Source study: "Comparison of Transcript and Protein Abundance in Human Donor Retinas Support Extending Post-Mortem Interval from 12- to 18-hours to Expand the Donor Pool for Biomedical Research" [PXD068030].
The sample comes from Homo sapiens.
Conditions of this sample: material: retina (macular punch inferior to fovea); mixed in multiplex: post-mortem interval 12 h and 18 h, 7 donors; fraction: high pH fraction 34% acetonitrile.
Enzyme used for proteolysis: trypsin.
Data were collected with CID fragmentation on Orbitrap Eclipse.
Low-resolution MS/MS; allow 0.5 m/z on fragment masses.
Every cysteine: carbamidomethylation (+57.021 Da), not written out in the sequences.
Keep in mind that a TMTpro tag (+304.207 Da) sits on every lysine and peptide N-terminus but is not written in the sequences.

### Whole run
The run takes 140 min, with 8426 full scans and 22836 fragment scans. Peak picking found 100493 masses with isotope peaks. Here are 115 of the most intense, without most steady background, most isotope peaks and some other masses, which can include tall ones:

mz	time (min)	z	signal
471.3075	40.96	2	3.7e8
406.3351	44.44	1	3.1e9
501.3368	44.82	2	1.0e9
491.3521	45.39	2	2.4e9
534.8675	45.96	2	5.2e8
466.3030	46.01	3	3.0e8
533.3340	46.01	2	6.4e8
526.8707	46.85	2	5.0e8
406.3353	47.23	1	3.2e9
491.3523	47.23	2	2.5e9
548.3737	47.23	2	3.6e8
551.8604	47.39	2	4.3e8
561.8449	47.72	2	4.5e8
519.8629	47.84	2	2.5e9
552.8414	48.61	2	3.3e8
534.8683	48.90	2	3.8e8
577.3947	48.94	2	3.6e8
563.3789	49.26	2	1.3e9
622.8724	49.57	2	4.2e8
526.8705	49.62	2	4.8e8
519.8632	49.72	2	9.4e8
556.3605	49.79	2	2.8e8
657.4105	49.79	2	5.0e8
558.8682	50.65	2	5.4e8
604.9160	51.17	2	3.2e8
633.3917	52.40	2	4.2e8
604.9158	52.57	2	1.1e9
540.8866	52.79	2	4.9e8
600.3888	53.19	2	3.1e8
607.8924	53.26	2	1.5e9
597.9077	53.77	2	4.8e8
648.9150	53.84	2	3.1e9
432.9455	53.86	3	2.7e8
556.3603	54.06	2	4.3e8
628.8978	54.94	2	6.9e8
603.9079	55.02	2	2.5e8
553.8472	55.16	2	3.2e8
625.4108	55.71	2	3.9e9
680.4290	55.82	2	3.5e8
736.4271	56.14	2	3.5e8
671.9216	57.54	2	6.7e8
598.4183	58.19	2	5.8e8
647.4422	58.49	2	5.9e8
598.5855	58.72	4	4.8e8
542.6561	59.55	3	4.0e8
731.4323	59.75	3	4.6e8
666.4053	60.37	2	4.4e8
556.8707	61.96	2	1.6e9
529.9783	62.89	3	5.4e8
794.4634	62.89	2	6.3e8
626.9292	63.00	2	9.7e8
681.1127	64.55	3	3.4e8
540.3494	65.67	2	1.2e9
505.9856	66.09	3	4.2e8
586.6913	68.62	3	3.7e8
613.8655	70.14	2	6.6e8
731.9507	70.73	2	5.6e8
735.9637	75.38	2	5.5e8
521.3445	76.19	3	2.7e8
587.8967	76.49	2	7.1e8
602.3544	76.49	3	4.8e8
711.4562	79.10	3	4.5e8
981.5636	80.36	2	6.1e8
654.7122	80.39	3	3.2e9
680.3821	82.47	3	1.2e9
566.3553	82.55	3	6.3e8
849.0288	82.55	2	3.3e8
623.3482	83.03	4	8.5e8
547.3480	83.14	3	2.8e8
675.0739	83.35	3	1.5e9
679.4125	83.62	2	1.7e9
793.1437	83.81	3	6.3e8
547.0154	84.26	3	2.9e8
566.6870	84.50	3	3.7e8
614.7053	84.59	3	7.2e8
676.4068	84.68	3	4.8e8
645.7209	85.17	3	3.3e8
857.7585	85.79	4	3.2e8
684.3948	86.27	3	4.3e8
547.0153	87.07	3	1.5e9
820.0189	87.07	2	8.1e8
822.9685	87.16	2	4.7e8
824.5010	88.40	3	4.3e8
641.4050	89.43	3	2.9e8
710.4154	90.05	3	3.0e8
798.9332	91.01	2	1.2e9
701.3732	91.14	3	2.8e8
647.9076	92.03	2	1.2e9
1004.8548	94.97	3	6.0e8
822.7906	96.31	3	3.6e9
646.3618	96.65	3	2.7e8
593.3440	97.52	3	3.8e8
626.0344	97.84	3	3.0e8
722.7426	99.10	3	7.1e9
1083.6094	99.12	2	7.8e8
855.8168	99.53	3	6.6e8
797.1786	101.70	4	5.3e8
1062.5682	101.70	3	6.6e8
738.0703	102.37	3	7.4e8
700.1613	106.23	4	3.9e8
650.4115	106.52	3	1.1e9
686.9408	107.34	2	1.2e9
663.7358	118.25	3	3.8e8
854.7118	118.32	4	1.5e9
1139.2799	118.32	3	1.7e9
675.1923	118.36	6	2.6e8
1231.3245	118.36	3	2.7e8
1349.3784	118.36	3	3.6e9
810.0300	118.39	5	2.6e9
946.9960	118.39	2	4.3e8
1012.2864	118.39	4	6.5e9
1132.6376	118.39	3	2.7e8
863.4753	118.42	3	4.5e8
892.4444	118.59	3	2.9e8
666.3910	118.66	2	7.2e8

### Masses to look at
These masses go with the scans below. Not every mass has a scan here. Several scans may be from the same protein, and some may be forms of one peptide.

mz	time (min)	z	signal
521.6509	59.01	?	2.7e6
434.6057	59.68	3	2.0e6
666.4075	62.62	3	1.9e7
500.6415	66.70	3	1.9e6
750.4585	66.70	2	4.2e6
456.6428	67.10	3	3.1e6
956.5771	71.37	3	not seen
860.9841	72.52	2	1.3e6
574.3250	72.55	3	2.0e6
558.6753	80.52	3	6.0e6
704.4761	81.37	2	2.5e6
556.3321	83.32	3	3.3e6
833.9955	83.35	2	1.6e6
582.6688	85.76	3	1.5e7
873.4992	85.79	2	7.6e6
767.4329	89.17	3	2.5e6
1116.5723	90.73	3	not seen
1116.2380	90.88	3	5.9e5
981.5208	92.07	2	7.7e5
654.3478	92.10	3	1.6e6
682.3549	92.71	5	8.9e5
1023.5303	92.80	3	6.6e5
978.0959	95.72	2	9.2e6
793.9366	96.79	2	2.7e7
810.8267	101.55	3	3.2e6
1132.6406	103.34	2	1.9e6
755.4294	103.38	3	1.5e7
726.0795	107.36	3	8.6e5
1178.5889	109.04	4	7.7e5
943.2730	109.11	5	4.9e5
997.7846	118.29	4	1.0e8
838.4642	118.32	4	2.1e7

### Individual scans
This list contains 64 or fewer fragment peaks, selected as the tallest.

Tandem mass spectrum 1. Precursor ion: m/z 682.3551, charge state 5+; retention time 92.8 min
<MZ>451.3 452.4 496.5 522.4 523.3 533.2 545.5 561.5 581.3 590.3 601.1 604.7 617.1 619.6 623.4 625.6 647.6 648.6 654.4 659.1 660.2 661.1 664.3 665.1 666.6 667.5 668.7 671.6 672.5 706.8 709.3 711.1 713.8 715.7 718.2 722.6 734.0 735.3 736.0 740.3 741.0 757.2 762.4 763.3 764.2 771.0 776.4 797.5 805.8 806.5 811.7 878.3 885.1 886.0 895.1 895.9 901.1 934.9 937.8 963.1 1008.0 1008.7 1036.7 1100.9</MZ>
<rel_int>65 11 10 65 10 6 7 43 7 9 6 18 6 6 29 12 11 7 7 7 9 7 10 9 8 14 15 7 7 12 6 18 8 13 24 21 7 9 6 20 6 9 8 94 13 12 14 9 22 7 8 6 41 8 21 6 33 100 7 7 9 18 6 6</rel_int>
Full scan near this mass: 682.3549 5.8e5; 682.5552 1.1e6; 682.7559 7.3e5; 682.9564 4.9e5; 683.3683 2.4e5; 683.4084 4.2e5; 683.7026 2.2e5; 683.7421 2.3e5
Ions assigned:
ion	m/z
y_1 +K	451.3
y_2 +A	522.4
y_8(2+)	561.5
y_12(2+)	771.0
b_6	878.3
b_13(2+)	885.1
b_14(2+) +V	934.9
b_15(2+) +F	1008.0
b_16(2+) +G	1036.7
y_1+i	452.4
y_2+i	523.3
Proposed sequence: SGPFGQIFRPDN(+0.98)FVFGQSGAGNNWAK
Match confidence: favoured
Other possibilities: SGPFGQ(+0.98)IFRPDNFVFGQSGAGNNWAK (outside chance)
Too few site-determining ions to place the modification firmly.
From: Tubulin beta-4B chain (TUBB4B, P68371) (or a close relative)

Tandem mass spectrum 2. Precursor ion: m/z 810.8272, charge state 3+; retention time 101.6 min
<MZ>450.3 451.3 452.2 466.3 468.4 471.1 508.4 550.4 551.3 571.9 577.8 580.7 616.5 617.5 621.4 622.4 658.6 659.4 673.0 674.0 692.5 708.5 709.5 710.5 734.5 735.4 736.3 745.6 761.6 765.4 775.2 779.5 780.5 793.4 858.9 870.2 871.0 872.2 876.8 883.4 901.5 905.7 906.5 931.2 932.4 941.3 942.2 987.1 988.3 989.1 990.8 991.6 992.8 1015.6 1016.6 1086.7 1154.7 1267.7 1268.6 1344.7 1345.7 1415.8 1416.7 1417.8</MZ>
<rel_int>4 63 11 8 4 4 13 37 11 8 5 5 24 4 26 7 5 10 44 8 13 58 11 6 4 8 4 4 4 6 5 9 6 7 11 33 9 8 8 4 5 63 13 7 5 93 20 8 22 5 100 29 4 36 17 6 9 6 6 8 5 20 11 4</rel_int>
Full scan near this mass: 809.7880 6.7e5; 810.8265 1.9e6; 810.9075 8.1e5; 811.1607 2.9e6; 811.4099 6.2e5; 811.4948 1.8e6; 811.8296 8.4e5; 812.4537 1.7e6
Ions assigned:
ion	m/z
y_1 +K	451.3
y_2 +V	550.4
y_3 +A	621.4
y_4 +A	692.5
y_7 +PII	1015.6
y_7(2+)	508.4
y_8 +A	1086.7
b_4	735.4
b_10(2+)	616.5
b_11 +I	1344.7
b_11(2+)	673.0
b_12 +A	1415.8
b_12(2+)	708.5
b_15(2+) +PII	870.2
b_16(2+) +A	905.7
b_17(2+) +A	941.3
b_18(2+) +V	990.8
y_6-NH3	901.5
b_9-H2O(2+)	571.9
y_1+i	452.2
y_2+i	551.3
b_4+i	736.3
y_7+i	1016.6
b_11+i	1345.7
b_12+i	1416.7
Proposed sequence: EMGLPVGTAAIAPIIAAVK
Match confidence: secure
From: Zinc phosphodiesterase ELAC protein 2 (ELAC2, Q9BQ52)

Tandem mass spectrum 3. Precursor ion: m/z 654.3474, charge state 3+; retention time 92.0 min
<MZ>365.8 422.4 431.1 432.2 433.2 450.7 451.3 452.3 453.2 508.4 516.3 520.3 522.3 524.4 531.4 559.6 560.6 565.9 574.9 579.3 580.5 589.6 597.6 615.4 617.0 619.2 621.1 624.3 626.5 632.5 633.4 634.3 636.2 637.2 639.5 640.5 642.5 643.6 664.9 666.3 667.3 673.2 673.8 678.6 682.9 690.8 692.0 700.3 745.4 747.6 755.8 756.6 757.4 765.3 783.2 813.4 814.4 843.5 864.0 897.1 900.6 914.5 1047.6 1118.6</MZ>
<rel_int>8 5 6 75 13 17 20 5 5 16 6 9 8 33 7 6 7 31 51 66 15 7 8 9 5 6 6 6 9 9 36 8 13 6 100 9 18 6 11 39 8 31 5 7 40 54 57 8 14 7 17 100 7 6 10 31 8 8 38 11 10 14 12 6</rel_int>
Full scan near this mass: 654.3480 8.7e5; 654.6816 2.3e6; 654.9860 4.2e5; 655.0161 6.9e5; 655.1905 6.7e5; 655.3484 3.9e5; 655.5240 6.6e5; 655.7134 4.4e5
Ions assigned:
ion	m/z
y_3 +PCR	432.2
y_4 +F	579.3
y_5 +S	666.3
y_6 +F	813.4
y_7 +T	914.5
y_8(2+) +F	531.4
y_9 +G	1118.6
y_11(2+) +PL	664.9
b_3 +GAS	520.3
b_4 +L	633.4
b_6 +PL	843.5
b_7 +G	900.6
b_7(2+)	450.7
b_8 +F	1047.6
b_8(2+)	524.4
b_9(2+) +T	574.9
b_11(2+) +FS	692.0
y_8-H2O(2+)	522.3
b_4-H2O	615.4
b_9-H2O(2+)	565.9
b_10-H2O(2+)	639.5
b_11-H2O(2+)	682.9
y_3+i	433.2
y_4+i	580.5
b_4+i	634.3
y_5+i	667.3
y_6+i	814.4
Proposed sequence: GASLPLGFTFSFPCR
Match confidence: secure
From: Hexokinase HKDC1 (HKDC1, Q2TB90)

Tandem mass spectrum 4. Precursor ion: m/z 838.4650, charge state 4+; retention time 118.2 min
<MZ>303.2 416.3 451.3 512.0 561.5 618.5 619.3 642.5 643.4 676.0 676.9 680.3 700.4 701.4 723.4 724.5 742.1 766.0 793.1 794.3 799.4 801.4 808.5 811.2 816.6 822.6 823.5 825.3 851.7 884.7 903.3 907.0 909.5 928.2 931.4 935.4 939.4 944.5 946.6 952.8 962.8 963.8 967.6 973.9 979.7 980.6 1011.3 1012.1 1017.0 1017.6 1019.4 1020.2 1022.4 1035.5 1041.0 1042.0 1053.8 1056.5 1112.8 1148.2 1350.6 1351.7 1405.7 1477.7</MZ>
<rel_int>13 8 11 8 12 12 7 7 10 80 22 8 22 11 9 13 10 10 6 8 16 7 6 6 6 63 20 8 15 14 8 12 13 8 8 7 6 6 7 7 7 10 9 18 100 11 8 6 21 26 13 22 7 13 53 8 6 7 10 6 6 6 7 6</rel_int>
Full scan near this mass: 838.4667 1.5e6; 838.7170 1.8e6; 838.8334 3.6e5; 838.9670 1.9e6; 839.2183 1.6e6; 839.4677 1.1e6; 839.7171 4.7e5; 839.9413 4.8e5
Ions assigned:
ion	m/z
y_3 +AGR	303.2
y_4 +L	416.3
y_6 +QV	643.4
y_7 +G	700.4
y_8 +V	799.4
y_10 +QE	1056.5
y_18(2+)	952.8
b_4	723.4
b_7 +PAM	1022.4
b_7(2+)	512.0
b_8(2+) +V	561.5
b_9(2+) +N	618.5
b_10 +D	1350.6
b_10(2+)	676.0
b_11(2+) +P	724.5
b_13(2+) +PV	822.6
b_17(2+)	1019.4
b_18(2+) +W	1112.8
b_19(2+) +A	1148.2
y_7+i	701.4
b_10+i	1351.7
Proposed sequence: HPALPAMVNDPPVPALLWAQEVGQVLAGR
Match confidence: secure
From: Isoform 3 of Seipin (BSCL2, Q96G97-4)

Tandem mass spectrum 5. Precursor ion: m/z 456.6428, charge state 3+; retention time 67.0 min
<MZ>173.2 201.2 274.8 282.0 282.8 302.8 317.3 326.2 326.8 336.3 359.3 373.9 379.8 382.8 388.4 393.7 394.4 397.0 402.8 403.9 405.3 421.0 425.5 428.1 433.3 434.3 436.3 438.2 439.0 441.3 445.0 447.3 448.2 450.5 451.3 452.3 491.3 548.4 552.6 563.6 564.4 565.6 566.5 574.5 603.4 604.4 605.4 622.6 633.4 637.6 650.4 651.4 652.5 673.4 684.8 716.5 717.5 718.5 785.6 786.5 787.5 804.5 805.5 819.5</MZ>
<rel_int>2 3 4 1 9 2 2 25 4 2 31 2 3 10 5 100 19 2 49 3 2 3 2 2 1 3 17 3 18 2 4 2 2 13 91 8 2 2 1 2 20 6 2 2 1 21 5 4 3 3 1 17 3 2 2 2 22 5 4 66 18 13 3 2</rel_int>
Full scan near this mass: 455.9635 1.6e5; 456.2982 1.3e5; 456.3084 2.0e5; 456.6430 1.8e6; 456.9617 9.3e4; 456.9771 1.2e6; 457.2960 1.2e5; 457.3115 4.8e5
Ions assigned:
ion	m/z
y_1 +K	451.3
y_2 +I	564.4
y_2(2+)	282.8
y_3 +S	651.4
y_3(2+)	326.2
y_4(2+) +I	382.8
b_2 +SV	491.3
b_3 +I	604.4
b_4 +I	717.5
b_4(2+)	359.3
b_5 +S	804.5
b_5(2+)	402.8
y_1-NH3	434.3
y_3-H2O	633.4
b_5-H2O	786.5
b_5-H2O(2+)	393.7
y_1+i	452.3
y_2+i	565.6
b_3+i	605.4
y_3+i	652.5
b_4+i	718.5
b_5-H2O+i	787.5
b_5+i	805.5
Proposed sequence: SVIISIK
Match confidence: uncertain
Other possibilities: SVLISLK (uncertain)
The sequence fits with Ile and with Leu.
From: TBC1 domain family member 8B (TBC1D8B, Q0IIM8) (or a close relative)

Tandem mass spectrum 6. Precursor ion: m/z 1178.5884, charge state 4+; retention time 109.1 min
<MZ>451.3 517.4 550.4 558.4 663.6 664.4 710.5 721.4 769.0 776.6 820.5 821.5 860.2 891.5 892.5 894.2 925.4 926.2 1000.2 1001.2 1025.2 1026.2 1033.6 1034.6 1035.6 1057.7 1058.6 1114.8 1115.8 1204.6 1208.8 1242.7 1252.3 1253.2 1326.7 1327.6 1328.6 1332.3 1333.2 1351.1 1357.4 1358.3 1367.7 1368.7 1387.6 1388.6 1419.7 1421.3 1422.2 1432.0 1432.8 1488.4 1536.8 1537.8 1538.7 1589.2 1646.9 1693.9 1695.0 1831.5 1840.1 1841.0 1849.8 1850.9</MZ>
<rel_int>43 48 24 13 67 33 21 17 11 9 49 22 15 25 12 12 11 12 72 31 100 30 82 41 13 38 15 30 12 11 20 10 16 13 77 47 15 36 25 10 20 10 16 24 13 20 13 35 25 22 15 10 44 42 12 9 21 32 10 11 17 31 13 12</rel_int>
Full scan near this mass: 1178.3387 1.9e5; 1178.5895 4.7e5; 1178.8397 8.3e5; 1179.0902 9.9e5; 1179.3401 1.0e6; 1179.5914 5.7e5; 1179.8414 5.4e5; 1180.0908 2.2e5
Ions assigned:
ion	m/z
y_1 +K	451.3
y_2 +V	550.4
y_3 +L	663.6
y_4 +I	776.6
y_6 +PC	1033.6
y_6(2+)	517.4
y_8 +GN	1204.6
y_10 +SQ	1419.7
y_10(2+)	710.5
y_13(2+) +FGY	894.2
y_15(2+) +PD	1000.2
y_16(2+) +D	1057.7
y_17(2+) +N	1114.8
y_19(2+) +GM	1208.8
y_20(2+) +S	1252.3
y_21(2+) +C	1332.3
y_22(2+) +A	1367.7
y_23(2+) +Q	1432.0
y_24(2+) +L	1488.4
b_3 +GPV	558.4
b_4 +Y	721.4
b_5 +V	820.5
b_6 +A	891.5
b_9 +CQF	1326.7
b_11(2+) +PI	769.0
b_20(2+)	1242.7
b_22(2+) +ND	1357.4
b_27(2+)	1646.9
b_31(2+)	1840.1
b_11 or b_25(2+)	1536.8
y_3+i	664.4
b_5+i	821.5
b_6+i	892.5
y_6+i	1034.6
b_9+i	1327.6
Proposed sequence: GPVYVACQFPISLLQACSGMNDPDFGYSQGNPCILVK
Match confidence: secure
From: Sodium/potassium-transporting ATPase subunit beta-3 (ATP1B3, P54709)

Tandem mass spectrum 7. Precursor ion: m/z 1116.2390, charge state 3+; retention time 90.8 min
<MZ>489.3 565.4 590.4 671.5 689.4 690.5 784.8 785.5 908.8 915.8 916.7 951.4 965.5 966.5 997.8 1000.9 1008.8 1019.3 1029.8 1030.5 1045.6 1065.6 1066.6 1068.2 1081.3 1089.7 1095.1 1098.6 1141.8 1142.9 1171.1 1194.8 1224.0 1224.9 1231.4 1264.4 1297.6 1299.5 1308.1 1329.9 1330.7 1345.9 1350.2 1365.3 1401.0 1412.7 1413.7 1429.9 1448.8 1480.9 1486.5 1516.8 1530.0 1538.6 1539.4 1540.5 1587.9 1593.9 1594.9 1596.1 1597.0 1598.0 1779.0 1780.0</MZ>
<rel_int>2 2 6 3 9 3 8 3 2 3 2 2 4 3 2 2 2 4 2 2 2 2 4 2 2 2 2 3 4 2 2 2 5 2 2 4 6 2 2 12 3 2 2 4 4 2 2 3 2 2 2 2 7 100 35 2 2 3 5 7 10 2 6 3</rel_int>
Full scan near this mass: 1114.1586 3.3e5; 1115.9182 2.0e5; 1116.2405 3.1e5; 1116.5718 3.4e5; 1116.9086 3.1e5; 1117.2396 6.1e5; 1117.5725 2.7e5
Ions assigned:
ion	m/z
y_8	951.4
y_9 +N	1065.6
y_11(2+) +AK	784.8
y_22(2+)	1429.9
y_23(2+) +L	1486.5
b_3 +ALT	590.4
b_13	1779.0
b_15(2+) +AK	1141.8
b_17(2+) +NM	1264.4
b_19(2+) +MA	1365.3
b_20(2+) +A	1401.0
b_22(2+) +CD	1538.6
b_4 or y_6	689.4
b_18(2+) or y_20(2+)	1329.9
b_13+i	1780.0
Proposed sequence: ALTVPELTQQMFDAKNMMAACDPR
Match confidence: secure
From: Tubulin beta-4B chain (TUBB4B, P68371) (or a close relative)

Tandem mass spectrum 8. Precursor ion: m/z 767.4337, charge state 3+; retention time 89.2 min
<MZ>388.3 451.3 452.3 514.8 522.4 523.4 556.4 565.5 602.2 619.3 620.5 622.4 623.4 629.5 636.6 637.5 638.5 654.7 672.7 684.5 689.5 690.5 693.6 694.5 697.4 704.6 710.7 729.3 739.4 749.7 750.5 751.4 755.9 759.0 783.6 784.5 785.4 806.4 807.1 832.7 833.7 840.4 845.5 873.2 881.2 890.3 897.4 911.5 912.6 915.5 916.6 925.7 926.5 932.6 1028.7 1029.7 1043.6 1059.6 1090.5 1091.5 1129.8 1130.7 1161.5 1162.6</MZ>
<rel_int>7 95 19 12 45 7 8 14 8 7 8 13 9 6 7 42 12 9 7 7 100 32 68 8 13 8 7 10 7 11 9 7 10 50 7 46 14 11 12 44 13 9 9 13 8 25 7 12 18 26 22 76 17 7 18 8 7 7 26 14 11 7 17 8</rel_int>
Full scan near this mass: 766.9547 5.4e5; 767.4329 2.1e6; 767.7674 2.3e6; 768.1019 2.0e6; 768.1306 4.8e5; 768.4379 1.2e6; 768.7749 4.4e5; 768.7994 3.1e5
Ions assigned:
ion	m/z
y_1 +K	451.3
y_2 +A	522.4
y_3 +D	637.5
y_4 +F	784.5
y_6 +QM	1043.6
y_11(2+)	806.4
b_4	689.5
b_7 +PEL	1028.7
b_7(2+)	514.8
b_8 +T	1129.8
b_8(2+)	565.5
b_9(2+) +Q	629.5
b_11(2+) +QM	759.0
b_12(2+) +F	832.7
b_13(2+) +D	890.3
b_14(2+) +A	925.7
y_3-H2O	619.3
b_8-H2O(2+)	556.4
y_9(2+) or b_10(2+)	693.6
y_5 or b_6	915.5
y_1+i	452.3
y_2+i	523.4
y_3+i	638.5
b_4+i	690.5
y_4+i	785.4
b_7+i	1029.7
b_8+i	1130.7
Proposed sequence: ALTVPELTQQMFDAK
Match confidence: secure
From: Tubulin beta-4B chain (TUBB4B, P68371) (or a close relative)

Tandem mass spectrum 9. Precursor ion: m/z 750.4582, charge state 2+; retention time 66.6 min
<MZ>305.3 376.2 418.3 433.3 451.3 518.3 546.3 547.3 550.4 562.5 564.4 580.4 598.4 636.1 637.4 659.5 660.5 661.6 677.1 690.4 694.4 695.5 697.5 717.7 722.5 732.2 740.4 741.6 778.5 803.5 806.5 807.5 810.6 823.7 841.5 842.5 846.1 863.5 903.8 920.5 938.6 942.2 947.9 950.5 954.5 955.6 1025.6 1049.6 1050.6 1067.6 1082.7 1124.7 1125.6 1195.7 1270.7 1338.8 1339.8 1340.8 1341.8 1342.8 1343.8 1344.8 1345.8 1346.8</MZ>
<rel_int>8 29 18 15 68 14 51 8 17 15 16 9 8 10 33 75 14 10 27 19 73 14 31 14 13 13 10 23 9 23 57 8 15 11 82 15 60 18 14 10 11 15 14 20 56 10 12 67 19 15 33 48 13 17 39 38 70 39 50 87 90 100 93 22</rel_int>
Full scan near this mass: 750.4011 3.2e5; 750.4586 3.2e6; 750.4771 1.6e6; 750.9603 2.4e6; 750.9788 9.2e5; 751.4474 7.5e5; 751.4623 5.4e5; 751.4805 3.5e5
Ions assigned:
ion	m/z
y_1 +K	451.3
y_2 +E	580.4
y_3 +G	637.4
y_4 +G	694.4
y_5 +F	841.5
y_6 +L	954.5
y_7 +L	1067.6
y_8 +G	1124.7
b_1 +A	376.2
b_2 +G	433.3
b_3 +L	546.3
b_4 +L	659.5
b_5 +F	806.5
b_6 +G	863.5
b_7 +G	920.5
b_8 +E	1049.6
a_3	518.3
a_5	778.5
precursor-H2O(2+)	741.6
b_3+i	547.3
b_4+i	660.5
y_4+i	695.5
b_5+i	807.5
y_5+i	842.5
y_6+i	955.6
y_8+i	1125.6
Proposed sequence: AGLLFGGEK
Match confidence: secure
From: Hexokinase HKDC1 (HKDC1, Q2TB90)

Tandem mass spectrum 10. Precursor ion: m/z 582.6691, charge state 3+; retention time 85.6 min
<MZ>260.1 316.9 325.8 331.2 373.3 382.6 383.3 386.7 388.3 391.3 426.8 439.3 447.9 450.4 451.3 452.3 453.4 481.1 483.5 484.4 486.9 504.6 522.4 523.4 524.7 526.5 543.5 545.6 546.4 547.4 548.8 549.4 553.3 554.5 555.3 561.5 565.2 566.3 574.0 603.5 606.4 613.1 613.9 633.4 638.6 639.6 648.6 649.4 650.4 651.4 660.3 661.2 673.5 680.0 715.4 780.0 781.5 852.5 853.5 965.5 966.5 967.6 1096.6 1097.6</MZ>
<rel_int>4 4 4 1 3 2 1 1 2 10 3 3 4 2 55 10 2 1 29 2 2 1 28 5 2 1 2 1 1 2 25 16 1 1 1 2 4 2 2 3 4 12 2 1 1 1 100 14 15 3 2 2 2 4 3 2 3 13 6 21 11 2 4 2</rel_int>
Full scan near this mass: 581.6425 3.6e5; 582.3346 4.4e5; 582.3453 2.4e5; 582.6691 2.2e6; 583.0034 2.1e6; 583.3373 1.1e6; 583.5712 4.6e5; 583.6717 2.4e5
Ions assigned:
ion	m/z
y_1 +K	451.3
y_2 +A	522.4
y_3 +Q	650.4
y_3(2+)	325.8
y_4 +M	781.5
y_4(2+)	391.3
y_5(2+) +I	447.9
b_2 +WD	606.4
b_4 +FV	852.5
b_4(2+)	426.8
b_5 +I	965.5
b_5(2+)	483.5
b_6 +M	1096.6
b_6(2+)	548.8
b_7(2+) +Q	613.1
b_8(2+) +A	648.6
y_1+i	452.3
y_2+i	523.4
y_3+i	651.4
b_4+i	853.5
b_5+i	966.5
b_6+i	1097.6
Proposed sequence: WDFVIMQAK
Match confidence: secure
From: Regulator of G-protein signaling 9 (RGS9, O75916)

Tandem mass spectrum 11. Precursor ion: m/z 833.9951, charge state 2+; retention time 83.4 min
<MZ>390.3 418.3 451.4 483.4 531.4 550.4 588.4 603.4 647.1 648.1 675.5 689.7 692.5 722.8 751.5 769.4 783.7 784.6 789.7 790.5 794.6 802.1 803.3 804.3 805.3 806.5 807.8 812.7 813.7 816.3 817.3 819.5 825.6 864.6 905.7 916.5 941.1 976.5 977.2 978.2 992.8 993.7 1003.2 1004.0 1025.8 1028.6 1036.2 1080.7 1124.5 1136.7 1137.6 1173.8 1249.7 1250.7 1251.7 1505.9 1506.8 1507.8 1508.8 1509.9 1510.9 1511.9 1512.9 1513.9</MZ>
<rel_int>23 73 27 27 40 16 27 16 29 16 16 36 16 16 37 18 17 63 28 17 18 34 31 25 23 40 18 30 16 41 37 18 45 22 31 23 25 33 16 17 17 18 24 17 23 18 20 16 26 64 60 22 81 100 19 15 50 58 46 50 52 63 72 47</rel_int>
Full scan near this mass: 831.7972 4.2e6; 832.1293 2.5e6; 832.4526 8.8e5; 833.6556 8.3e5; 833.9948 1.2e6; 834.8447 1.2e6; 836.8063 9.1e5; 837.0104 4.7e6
Ions assigned:
ion	m/z
y_8	916.5
y_10 +GY	1136.7
y_11 +L	1249.7
b_1 +I	418.3
b_2 +L	531.4
b_4 +GY	751.5
b_5 +L	864.6
a_1	390.3
y_5 or b_3	588.4
Proposed sequence: ILGYLNTNVLSR
Match confidence: secure
From: Sodium-dependent neutral amino acid transporter SLC6A17 (SLC6A17, Q9H1V8)

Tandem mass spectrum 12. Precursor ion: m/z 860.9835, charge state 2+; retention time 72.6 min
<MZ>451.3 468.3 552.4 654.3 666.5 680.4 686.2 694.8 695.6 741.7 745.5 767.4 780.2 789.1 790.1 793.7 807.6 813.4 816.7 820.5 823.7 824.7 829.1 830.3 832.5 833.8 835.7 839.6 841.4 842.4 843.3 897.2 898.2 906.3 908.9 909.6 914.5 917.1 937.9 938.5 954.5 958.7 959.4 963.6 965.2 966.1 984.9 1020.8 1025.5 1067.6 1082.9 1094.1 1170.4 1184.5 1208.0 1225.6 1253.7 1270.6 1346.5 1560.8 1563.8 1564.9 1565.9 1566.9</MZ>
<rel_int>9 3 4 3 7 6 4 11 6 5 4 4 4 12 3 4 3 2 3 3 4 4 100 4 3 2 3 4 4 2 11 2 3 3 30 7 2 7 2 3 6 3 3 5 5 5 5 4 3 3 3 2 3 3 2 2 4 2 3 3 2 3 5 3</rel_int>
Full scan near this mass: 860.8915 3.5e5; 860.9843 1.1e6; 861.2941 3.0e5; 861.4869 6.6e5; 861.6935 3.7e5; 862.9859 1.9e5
Ions assigned:
ion	m/z
y_1 +K	451.3
y_4 +LNE	807.6
y_5 +M(+15.99)	954.5
y_6 +L	1067.6
b_1 +Y	468.3
b_2 +W	654.3
b_3 +L	767.4
b_4 +M(+15.99)	914.5
b_7 +LNE	1270.6
Proposed sequence: YWLM(+15.99)LNEK
Match confidence: probable
From: Prostaglandin E synthase 2 (PTGES2, Q9H7Z7)

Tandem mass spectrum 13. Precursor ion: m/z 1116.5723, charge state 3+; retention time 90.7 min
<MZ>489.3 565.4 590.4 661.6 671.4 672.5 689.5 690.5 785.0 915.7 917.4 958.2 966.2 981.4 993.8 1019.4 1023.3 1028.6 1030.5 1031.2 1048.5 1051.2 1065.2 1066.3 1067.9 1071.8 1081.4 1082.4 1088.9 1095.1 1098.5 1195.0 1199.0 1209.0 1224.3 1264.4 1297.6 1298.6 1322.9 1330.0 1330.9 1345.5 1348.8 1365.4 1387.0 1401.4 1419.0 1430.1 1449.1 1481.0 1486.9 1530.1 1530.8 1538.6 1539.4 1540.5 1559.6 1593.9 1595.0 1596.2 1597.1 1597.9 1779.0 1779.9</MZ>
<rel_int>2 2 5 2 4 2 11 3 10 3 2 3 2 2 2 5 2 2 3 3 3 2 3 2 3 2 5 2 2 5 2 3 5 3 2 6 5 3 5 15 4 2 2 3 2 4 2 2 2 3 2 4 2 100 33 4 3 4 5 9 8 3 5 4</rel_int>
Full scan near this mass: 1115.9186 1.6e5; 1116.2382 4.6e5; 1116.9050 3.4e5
Ions assigned:
ion	m/z
y_11(2+)	785.0
b_2 +AL	489.3
b_3 +T	590.4
b_6 +VPE	915.7
b_7 +L	1028.6
b_13	1779.0
b_17(2+)	1264.4
b_19(2+) +MA	1365.4
b_21(2+) +AC	1481.0
b_22(2+) +D	1538.6
y_9-NH3	1048.5
b_4 or y_6	689.5
b_18(2+) or y_20(2+)	1330.0
b_13+i	1779.9
Proposed sequence: ALTVPELTQQMFDAKNMMAACDPR via the M+1 peak
Match confidence: favoured
Other possibilities: ALTVPELTQQ(+0.98)MFDAKNMMAACDPR (outside chance); ALTVPELTQ(+0.98)QMFDAKNMMAACDPR (outside chance)
Either deamidation, or the instrument picked a heavier isotope.
From: Tubulin beta-4B chain (TUBB4B, P68371) (or a close relative)

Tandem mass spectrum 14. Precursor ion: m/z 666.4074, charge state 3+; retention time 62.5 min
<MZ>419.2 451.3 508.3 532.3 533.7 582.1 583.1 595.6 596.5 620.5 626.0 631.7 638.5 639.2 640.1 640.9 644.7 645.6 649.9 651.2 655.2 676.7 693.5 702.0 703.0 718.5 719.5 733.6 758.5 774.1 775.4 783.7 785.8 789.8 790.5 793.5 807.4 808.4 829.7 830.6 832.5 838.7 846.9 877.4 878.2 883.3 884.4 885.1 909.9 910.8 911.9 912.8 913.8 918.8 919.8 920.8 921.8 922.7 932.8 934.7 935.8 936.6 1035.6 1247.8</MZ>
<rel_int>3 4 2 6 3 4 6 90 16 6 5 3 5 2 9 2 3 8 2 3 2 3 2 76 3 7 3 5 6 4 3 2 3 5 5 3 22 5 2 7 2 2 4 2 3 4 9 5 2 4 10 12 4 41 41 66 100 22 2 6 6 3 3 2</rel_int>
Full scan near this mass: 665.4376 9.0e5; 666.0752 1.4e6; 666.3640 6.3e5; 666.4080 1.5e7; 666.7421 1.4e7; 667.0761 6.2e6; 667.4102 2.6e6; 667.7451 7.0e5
Ions assigned:
ion	m/z
y_3 +LYR	451.3
y_7	807.4
y_8(2+) +K	620.5
y_10(2+) +IL	733.6
b_1 +N	419.2
b_2 +L	532.3
b_3 +I	645.6
b_4 +L	758.5
b_6(2+) +KP	644.7
b_7(2+) +D	702.0
b_9(2+) +GS	774.1
b_10(2+) +L	830.6
b_11(2+) +Y	911.9
y_5 or b_5(2+)	595.6
y_7+i	808.4
Proposed sequence: NLILKPDGSLYR
Match confidence: secure
From: Regulator of G-protein signaling 9 (RGS9, O75916)

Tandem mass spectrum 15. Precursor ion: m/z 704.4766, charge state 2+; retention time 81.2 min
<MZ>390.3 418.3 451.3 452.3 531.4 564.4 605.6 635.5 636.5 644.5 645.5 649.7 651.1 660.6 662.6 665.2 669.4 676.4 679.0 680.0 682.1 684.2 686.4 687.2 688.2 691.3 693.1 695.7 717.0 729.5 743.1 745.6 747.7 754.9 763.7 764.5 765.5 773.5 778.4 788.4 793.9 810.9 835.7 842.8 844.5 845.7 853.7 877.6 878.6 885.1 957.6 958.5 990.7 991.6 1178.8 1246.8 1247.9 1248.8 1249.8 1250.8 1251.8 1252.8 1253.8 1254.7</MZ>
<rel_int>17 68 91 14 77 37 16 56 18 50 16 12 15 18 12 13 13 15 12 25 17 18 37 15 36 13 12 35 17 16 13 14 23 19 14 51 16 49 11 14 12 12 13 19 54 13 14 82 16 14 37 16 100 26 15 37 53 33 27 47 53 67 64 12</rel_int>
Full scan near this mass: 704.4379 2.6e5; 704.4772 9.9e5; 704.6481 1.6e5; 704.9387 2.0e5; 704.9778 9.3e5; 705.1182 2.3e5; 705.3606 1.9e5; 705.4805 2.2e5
Ions assigned:
ion	m/z
y_1 +K	451.3
y_2 +L	564.4
y_3 +A	635.5
y_4 +E	764.5
y_5 +L	877.6
y_6 +I	990.7
b_1 +L	418.3
b_2 +I	531.4
b_3 +L	644.5
b_4 +E	773.5
b_5 +A	844.5
b_6 +L	957.6
a_1	390.3
a_4	745.6
precursor-H2O(2+)	695.7
y_1+i	452.3
y_3+i	636.5
b_3+i	645.5
y_4+i	765.5
b_5+i	845.7
y_5+i	878.6
b_6+i	958.5
y_6+i	991.6
Proposed sequence: LILEALK
Match confidence: favoured
Other possibilities: LLIEALK (outside chance)
The sequence fits with Ile and with Leu.
From: Probable ATP-dependent RNA helicase DHX40 (DHX40, Q8IX18) (or a close relative)

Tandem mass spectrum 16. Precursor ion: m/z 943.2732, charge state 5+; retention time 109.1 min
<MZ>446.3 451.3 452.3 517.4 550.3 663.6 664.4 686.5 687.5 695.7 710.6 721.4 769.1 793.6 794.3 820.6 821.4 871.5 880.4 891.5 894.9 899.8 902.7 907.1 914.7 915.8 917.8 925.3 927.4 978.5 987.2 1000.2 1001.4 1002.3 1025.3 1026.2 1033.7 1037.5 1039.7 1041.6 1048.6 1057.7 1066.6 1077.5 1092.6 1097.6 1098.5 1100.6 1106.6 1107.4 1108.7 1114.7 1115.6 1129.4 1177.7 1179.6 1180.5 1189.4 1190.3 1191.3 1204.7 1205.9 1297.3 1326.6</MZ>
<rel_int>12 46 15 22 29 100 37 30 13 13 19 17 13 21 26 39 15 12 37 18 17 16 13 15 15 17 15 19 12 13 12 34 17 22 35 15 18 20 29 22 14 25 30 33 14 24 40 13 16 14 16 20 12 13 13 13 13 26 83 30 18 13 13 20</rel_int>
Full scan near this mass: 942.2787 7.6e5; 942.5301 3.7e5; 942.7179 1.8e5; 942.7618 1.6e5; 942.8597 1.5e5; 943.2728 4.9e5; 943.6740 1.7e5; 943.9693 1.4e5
Ions assigned:
ion	m/z
y_1 +K	451.3
y_2 +V	550.3
y_3 +L	663.6
y_6 +PCI	1033.7
y_8 +GN	1204.7
y_10(2+) +SQ	710.6
y_15(2+)	1000.2
y_16(2+) +D	1057.7
y_17(2+) +N	1114.7
b_4	721.4
b_5 +V	820.6
b_6 +A	891.5
b_8 +CQ	1179.6
b_9 +F	1326.6
y_1+i	452.3
b_5+i	821.4
y_8+i	1205.9
Proposed sequence: GPVYVACQFPISLLQACSGMNDPDFGYSQGNPCILVK via the M+1 peak
Match confidence: probable
From: Sodium/potassium-transporting ATPase subunit beta-3 (ATP1B3, P54709)

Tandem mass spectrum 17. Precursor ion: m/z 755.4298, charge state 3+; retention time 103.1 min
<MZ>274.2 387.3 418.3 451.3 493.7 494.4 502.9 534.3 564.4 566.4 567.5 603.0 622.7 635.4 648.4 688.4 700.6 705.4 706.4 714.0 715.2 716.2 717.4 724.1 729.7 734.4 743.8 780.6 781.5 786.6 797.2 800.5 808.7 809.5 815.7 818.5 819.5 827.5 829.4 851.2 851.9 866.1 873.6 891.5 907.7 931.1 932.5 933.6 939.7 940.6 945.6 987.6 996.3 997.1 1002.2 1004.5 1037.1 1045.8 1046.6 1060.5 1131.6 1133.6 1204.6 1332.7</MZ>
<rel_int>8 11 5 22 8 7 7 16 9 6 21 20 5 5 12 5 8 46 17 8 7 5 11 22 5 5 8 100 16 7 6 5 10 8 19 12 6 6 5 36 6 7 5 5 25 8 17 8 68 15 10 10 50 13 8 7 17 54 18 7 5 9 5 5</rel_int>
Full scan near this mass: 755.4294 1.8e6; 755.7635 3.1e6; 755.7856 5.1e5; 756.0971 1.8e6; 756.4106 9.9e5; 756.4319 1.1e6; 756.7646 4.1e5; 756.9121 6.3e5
Ions assigned:
ion	m/z
y_2 +VR	274.2
y_3 +I	387.3
y_4 +F	534.3
y_5 +N	648.4
y_6 +G	705.4
y_7 +L	818.5
y_8 +N	932.5
y_9 +Q	1060.5
y_10 +A	1131.6
y_10(2+)	566.4
b_1 +L	418.3
b_3 +WI	717.4
b_5 +SS	891.5
b_6 +L	1004.5
b_7 +E	1133.6
b_7(2+)	567.5
b_8 +A	1204.6
b_8(2+)	603.0
b_9 +Q	1332.7
b_10(2+) +N	724.1
b_11(2+) +L	780.6
b_13(2+) +GN	866.1
b_14(2+) +F	939.7
b_15(2+) +I	996.3
b_16(2+) +V	1045.8
y_6-NH3	688.4
b_4-H2O	786.6
b_5-H2O	873.6
y_6+i	706.4
y_7+i	819.5
y_8+i	933.6
Proposed sequence: LWISSLEAQNLGNFIVR
Match confidence: secure
From: Regulator of G-protein signaling 9 (RGS9, O75916)

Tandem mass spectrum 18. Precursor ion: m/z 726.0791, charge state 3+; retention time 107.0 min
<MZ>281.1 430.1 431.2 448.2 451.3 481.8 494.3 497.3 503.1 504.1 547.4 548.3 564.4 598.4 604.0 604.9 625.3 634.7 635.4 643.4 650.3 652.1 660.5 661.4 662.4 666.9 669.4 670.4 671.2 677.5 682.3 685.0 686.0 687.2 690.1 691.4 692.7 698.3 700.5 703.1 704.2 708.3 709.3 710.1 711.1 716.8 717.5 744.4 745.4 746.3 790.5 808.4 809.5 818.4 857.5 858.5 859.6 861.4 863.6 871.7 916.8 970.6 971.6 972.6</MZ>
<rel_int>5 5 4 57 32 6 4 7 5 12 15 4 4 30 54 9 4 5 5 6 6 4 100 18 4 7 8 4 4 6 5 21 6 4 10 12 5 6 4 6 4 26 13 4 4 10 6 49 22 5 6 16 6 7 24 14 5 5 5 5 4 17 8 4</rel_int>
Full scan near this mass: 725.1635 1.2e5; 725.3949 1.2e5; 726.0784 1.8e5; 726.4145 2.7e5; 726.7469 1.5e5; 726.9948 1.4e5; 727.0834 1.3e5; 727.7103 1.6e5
Ions assigned:
ion	m/z
y_6	744.4
y_7 +L	857.5
y_8 +L	970.6
y_12(2+)	685.0
b_3 +ITM	650.3
b_5 +SA	808.4
b_8(2+) +PGM	547.4
b_9(2+) +I	604.0
b_10(2+) +L	660.5
b_11(2+) +L	716.8
y_6+i	745.4
b_5+i	809.5
y_7+i	858.5
y_8+i	971.6
Proposed sequence: ITMSAPGMILLPVIMER
Match confidence: probable
From: Sideroflexin-2 (SFXN2, Q96NB2)

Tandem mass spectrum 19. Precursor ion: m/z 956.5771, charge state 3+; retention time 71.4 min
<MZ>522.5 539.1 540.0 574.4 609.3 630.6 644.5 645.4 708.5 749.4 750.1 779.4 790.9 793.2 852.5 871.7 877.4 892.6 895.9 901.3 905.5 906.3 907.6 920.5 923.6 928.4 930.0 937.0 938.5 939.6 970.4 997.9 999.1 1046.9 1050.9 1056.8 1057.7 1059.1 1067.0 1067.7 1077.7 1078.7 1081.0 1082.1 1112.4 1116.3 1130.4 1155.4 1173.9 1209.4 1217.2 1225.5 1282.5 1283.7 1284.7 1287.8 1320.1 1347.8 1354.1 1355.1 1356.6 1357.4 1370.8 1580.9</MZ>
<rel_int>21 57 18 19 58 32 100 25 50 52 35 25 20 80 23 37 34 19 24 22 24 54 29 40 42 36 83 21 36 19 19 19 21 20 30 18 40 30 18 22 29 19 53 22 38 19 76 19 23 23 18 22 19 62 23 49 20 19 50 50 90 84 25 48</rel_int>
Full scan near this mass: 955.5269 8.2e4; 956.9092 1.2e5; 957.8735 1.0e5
Ions assigned:
ion	m/z
y_2 +AK	522.5
y_3 +S	609.3
y_4 +V	708.5
y_5 +Y	871.7
y_6 +G	928.4
y_7 +E	1057.7
y_9 +PE	1283.7
y_10 +S	1370.8
y_12 +PL	1580.9
y_12(2+)	790.9
y_14(2+) +PL	895.9
y_15(2+) +K	1112.4
y_18(2+) +GVA	1225.5
b_3 +IGV	574.4
b_5 +AK	1077.7
b_7 +PL	1287.8
b_7(2+)	644.5
b_9(2+) +PL	749.4
b_10(2+) +S	793.2
b_12(2+) +PE	906.3
b_13(2+) +E	970.4
b_14(2+) +G	999.1
b_15(2+) +Y	1081.0
b_16(2+) +V	1130.4
b_17(2+) +S	1173.9
b_18(2+) +A	1209.4
b_5+i	1078.7
y_9+i	1284.7
Proposed sequence: IGVAKPLPLSPEEGYVSAK
Match confidence: secure
From: Multiple PDZ domain protein (MPDZ, O75970)

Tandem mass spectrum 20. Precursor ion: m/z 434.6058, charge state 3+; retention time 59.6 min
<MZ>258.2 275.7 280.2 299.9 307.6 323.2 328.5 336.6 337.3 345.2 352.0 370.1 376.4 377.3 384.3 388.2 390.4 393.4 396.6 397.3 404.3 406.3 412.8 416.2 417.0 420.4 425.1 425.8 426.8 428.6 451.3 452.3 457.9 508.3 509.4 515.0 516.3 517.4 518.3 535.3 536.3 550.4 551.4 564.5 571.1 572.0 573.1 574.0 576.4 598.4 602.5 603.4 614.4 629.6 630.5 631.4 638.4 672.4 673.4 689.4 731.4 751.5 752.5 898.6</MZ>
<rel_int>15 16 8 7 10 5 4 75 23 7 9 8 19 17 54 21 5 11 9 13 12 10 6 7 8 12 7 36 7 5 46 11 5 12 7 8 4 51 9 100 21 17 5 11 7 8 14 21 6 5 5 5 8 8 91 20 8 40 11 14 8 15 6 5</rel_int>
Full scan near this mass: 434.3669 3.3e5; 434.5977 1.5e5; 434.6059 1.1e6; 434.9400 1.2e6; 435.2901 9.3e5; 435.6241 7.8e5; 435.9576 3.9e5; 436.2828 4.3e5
Ions assigned:
ion	m/z
y_3 +NVR	388.2
y_4 +F	535.3
y_5 +H	672.4
y_5(2+)	336.6
y_6(2+) +I	393.4
y_7 +L	898.6
b_1 +V	404.3
b_2 +L	517.4
b_3 +I	630.5
b_4(2+) +H	384.3
b_5(2+) +F	457.9
b_6(2+) +N	515.0
b_7(2+) +V	564.5
a_1	376.4
a_3	602.5
b_2+i	518.3
y_4+i	536.3
b_3+i	631.4
y_5+i	673.4
Proposed sequence: VLIHFNVR
Match confidence: secure
From: Pleckstrin homology domain-containing family B member 1 (PLEKHB1, Q9UF11)

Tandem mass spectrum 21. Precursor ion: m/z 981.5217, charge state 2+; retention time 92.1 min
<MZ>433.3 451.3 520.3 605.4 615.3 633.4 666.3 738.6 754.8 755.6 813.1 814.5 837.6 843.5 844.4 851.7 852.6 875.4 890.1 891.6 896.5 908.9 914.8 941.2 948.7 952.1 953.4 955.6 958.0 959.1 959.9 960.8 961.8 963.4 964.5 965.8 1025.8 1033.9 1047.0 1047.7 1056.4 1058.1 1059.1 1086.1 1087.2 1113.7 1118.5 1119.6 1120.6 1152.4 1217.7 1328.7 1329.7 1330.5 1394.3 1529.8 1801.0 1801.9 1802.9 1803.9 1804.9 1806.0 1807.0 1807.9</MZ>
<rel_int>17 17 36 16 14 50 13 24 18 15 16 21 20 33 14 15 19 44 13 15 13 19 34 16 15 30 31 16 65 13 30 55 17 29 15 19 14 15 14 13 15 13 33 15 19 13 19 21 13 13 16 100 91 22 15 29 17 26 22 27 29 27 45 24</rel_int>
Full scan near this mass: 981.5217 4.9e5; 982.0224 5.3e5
Ions assigned:
ion	m/z
y_5	666.3
y_9	1118.5
y_11 +PL	1328.7
b_2 +GA	433.3
b_3 +S	520.3
b_4 +L	633.4
b_6 +PL	843.5
b_8 +GF	1047.7
b_12	1529.8
b_4-H2O	615.3
a_4	605.4
b_6+i	844.4
y_11+i	1329.7
Proposed sequence: GASLPLGFTFSFPCR via the M+1 peak
Match confidence: secure
From: Hexokinase HKDC1 (HKDC1, Q2TB90)

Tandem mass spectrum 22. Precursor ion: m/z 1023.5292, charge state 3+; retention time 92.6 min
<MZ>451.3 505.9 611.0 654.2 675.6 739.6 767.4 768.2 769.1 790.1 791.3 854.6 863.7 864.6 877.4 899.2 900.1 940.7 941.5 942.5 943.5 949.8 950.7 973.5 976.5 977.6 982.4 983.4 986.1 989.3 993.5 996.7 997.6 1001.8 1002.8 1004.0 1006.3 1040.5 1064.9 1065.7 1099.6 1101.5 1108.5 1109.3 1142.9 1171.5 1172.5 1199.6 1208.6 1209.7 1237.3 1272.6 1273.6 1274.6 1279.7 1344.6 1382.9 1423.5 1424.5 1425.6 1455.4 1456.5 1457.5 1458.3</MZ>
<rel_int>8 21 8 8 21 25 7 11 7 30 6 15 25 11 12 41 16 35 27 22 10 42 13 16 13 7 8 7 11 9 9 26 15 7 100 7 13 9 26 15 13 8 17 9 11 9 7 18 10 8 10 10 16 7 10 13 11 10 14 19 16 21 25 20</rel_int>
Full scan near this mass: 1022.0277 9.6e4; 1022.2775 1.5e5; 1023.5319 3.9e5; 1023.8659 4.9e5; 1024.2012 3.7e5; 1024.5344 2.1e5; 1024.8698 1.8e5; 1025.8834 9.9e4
Ions assigned:
ion	m/z
y_6	654.2
y_7 +L	767.4
y_10 +VSS	1040.5
y_11 +M	1171.5
y_12 +T	1272.6
b_4(2+)	505.9
b_6(2+) +PL	611.0
b_7(2+) +E	675.6
b_8(2+) +Q	739.6
b_9(2+) +T	790.1
b_10(2+) +F	863.7
b_11(2+) +A	899.2
b_12(2+) +T	949.8
b_14(2+) +MV	1064.9
b_15(2+) +S	1108.5
b_17(2+) +SL	1208.6
b_12-H2O(2+)	940.7
b_16-H2O(2+)	1142.9
y_11+i	1172.5
Proposed sequence: GSEKPLEQTFATMVSSLGSGM(+15.99)MR
Match confidence: uncertain
Other possibilities: GSEKPLEQTFATMVSSLGSGMM(+15.99)R (uncertain)
Too few site-determining ions to place the modification firmly.
From: Phosphatidylinositol-3-phosphatase SAC1 (SACM1L, Q9NTJ5)

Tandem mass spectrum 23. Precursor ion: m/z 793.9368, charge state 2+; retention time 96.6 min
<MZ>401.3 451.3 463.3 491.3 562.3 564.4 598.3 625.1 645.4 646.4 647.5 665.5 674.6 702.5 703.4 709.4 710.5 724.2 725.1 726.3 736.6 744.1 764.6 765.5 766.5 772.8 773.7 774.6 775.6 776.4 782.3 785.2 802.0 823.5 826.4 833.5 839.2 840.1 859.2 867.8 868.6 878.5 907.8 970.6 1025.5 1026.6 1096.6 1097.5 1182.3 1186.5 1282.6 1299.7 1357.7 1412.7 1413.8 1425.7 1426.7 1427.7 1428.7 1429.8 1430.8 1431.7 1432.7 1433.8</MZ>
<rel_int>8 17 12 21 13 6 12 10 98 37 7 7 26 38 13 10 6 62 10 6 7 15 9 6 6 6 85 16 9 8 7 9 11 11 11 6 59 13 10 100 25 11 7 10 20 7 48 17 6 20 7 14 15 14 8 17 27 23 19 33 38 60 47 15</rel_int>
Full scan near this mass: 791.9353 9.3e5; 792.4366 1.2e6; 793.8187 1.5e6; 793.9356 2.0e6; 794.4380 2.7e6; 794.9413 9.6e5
Ions assigned:
ion	m/z
y_3 +LIR	401.3
y_6 +FSE	764.6
y_7 +N	878.5
y_8 +F	1025.5
y_9 +A	1096.6
b_1 +W	491.3
b_2 +A	562.3
b_3 +F	709.4
b_4 +N	823.5
b_5 +F	970.6
b_7 +SE	1186.5
b_8 +L	1299.7
b_9 +I	1412.7
b_8-NH3	1282.6
a_1	463.3
precursor-H2O(2+)	785.2
y_8+i	1026.6
y_9+i	1097.5
b_9+i	1413.8
Proposed sequence: WAFNFSELIR
Match confidence: probable
From: Regulator of G-protein signaling 9 (RGS9, O75916)

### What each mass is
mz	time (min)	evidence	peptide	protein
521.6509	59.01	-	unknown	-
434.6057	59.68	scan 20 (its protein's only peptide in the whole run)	VLIHFNVR	PLEKHB1 (rests on one peptide)
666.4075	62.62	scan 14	NLILKPDGSLYR	RGS9
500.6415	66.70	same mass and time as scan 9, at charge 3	AGLLFGGEK	HKDC1
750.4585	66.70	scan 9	AGLLFGGEK	HKDC1
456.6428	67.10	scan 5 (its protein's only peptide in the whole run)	SVIISIK (I or L uncertain)	TBC1D8B (or a close relative) (rests on one peptide)
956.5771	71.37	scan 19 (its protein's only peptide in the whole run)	IGVAKPLPLSPEEGYVSAK	MPDZ (rests on one peptide)
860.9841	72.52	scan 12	YWLM(+15.99)LNEK	PTGES2
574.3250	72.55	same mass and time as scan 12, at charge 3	YWLM(+15.99)LNEK	PTGES2
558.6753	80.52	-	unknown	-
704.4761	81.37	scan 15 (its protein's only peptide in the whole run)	LILEALK (I or L uncertain)	DHX40 (or a close relative) (rests on one peptide)
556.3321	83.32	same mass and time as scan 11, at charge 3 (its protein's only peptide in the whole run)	ILGYLNTNVLSR	SLC6A17 (rests on one peptide)
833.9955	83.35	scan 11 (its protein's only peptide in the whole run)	ILGYLNTNVLSR	SLC6A17 (rests on one peptide)
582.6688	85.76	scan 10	WDFVIMQAK	RGS9
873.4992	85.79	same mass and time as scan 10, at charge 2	WDFVIMQAK	RGS9
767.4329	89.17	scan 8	ALTVPELTQQMFDAK	TUBB4B (or a close relative)
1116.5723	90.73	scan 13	ALTVPELTQQMFDAKNMMAACDPR via the M+1 peak (uncertain)	TUBB4B (or a close relative)
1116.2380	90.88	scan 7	ALTVPELTQQMFDAKNMMAACDPR	TUBB4B (or a close relative)
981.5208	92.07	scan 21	GASLPLGFTFSFPCR via the M+1 peak	HKDC1
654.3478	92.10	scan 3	GASLPLGFTFSFPCR	HKDC1
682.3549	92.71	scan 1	SGPFGQIFRPDN(+0.98)FVFGQSGAGNNWAK (site uncertain)	TUBB4B (or a close relative)
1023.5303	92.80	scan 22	GSEKPLEQTFATMVSSLGSGM(+15.99)MR (site uncertain)	SACM1L
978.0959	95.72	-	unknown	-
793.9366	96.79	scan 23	WAFNFSELIR	RGS9
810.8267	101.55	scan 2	EMGLPVGTAAIAPIIAAVK	ELAC2
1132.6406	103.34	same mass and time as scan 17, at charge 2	LWISSLEAQNLGNFIVR	RGS9
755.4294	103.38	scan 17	LWISSLEAQNLGNFIVR	RGS9
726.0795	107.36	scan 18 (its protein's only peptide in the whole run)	ITMSAPGMILLPVIMER	SFXN2 (rests on one peptide)
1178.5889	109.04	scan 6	GPVYVACQFPISLLQACSGMNDPDFGYSQGNPCILVK	ATP1B3
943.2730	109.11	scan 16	GPVYVACQFPISLLQACSGMNDPDFGYSQGNPCILVK via the M+1 peak	ATP1B3
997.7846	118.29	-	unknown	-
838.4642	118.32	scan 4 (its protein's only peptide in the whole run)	HPALPAMVNDPPVPALLWAQEVGQVLAGR	BSCL2 (rests on one peptide)

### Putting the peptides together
- Scans 1, 7, 8 and 13: 3 peptides of Tubulin beta-4B chain (TUBB4B, P68371). These scans cover residues 78-103 and 283-306 of its 445 residues. Each could also come from a close relative.
- Scans 3, 9 and 21: 2 peptides of Hexokinase HKDC1 (HKDC1, Q2TB90). These scans cover residues 316-324 and 592-606 of its 917 residues.
- Scans 10, 14, 17 and 23: 4 peptides of Regulator of G-protein signaling 9 (RGS9, O75916). These scans cover residues 63-79, 91-102, 155-163 and 299-308 of its 674 residues.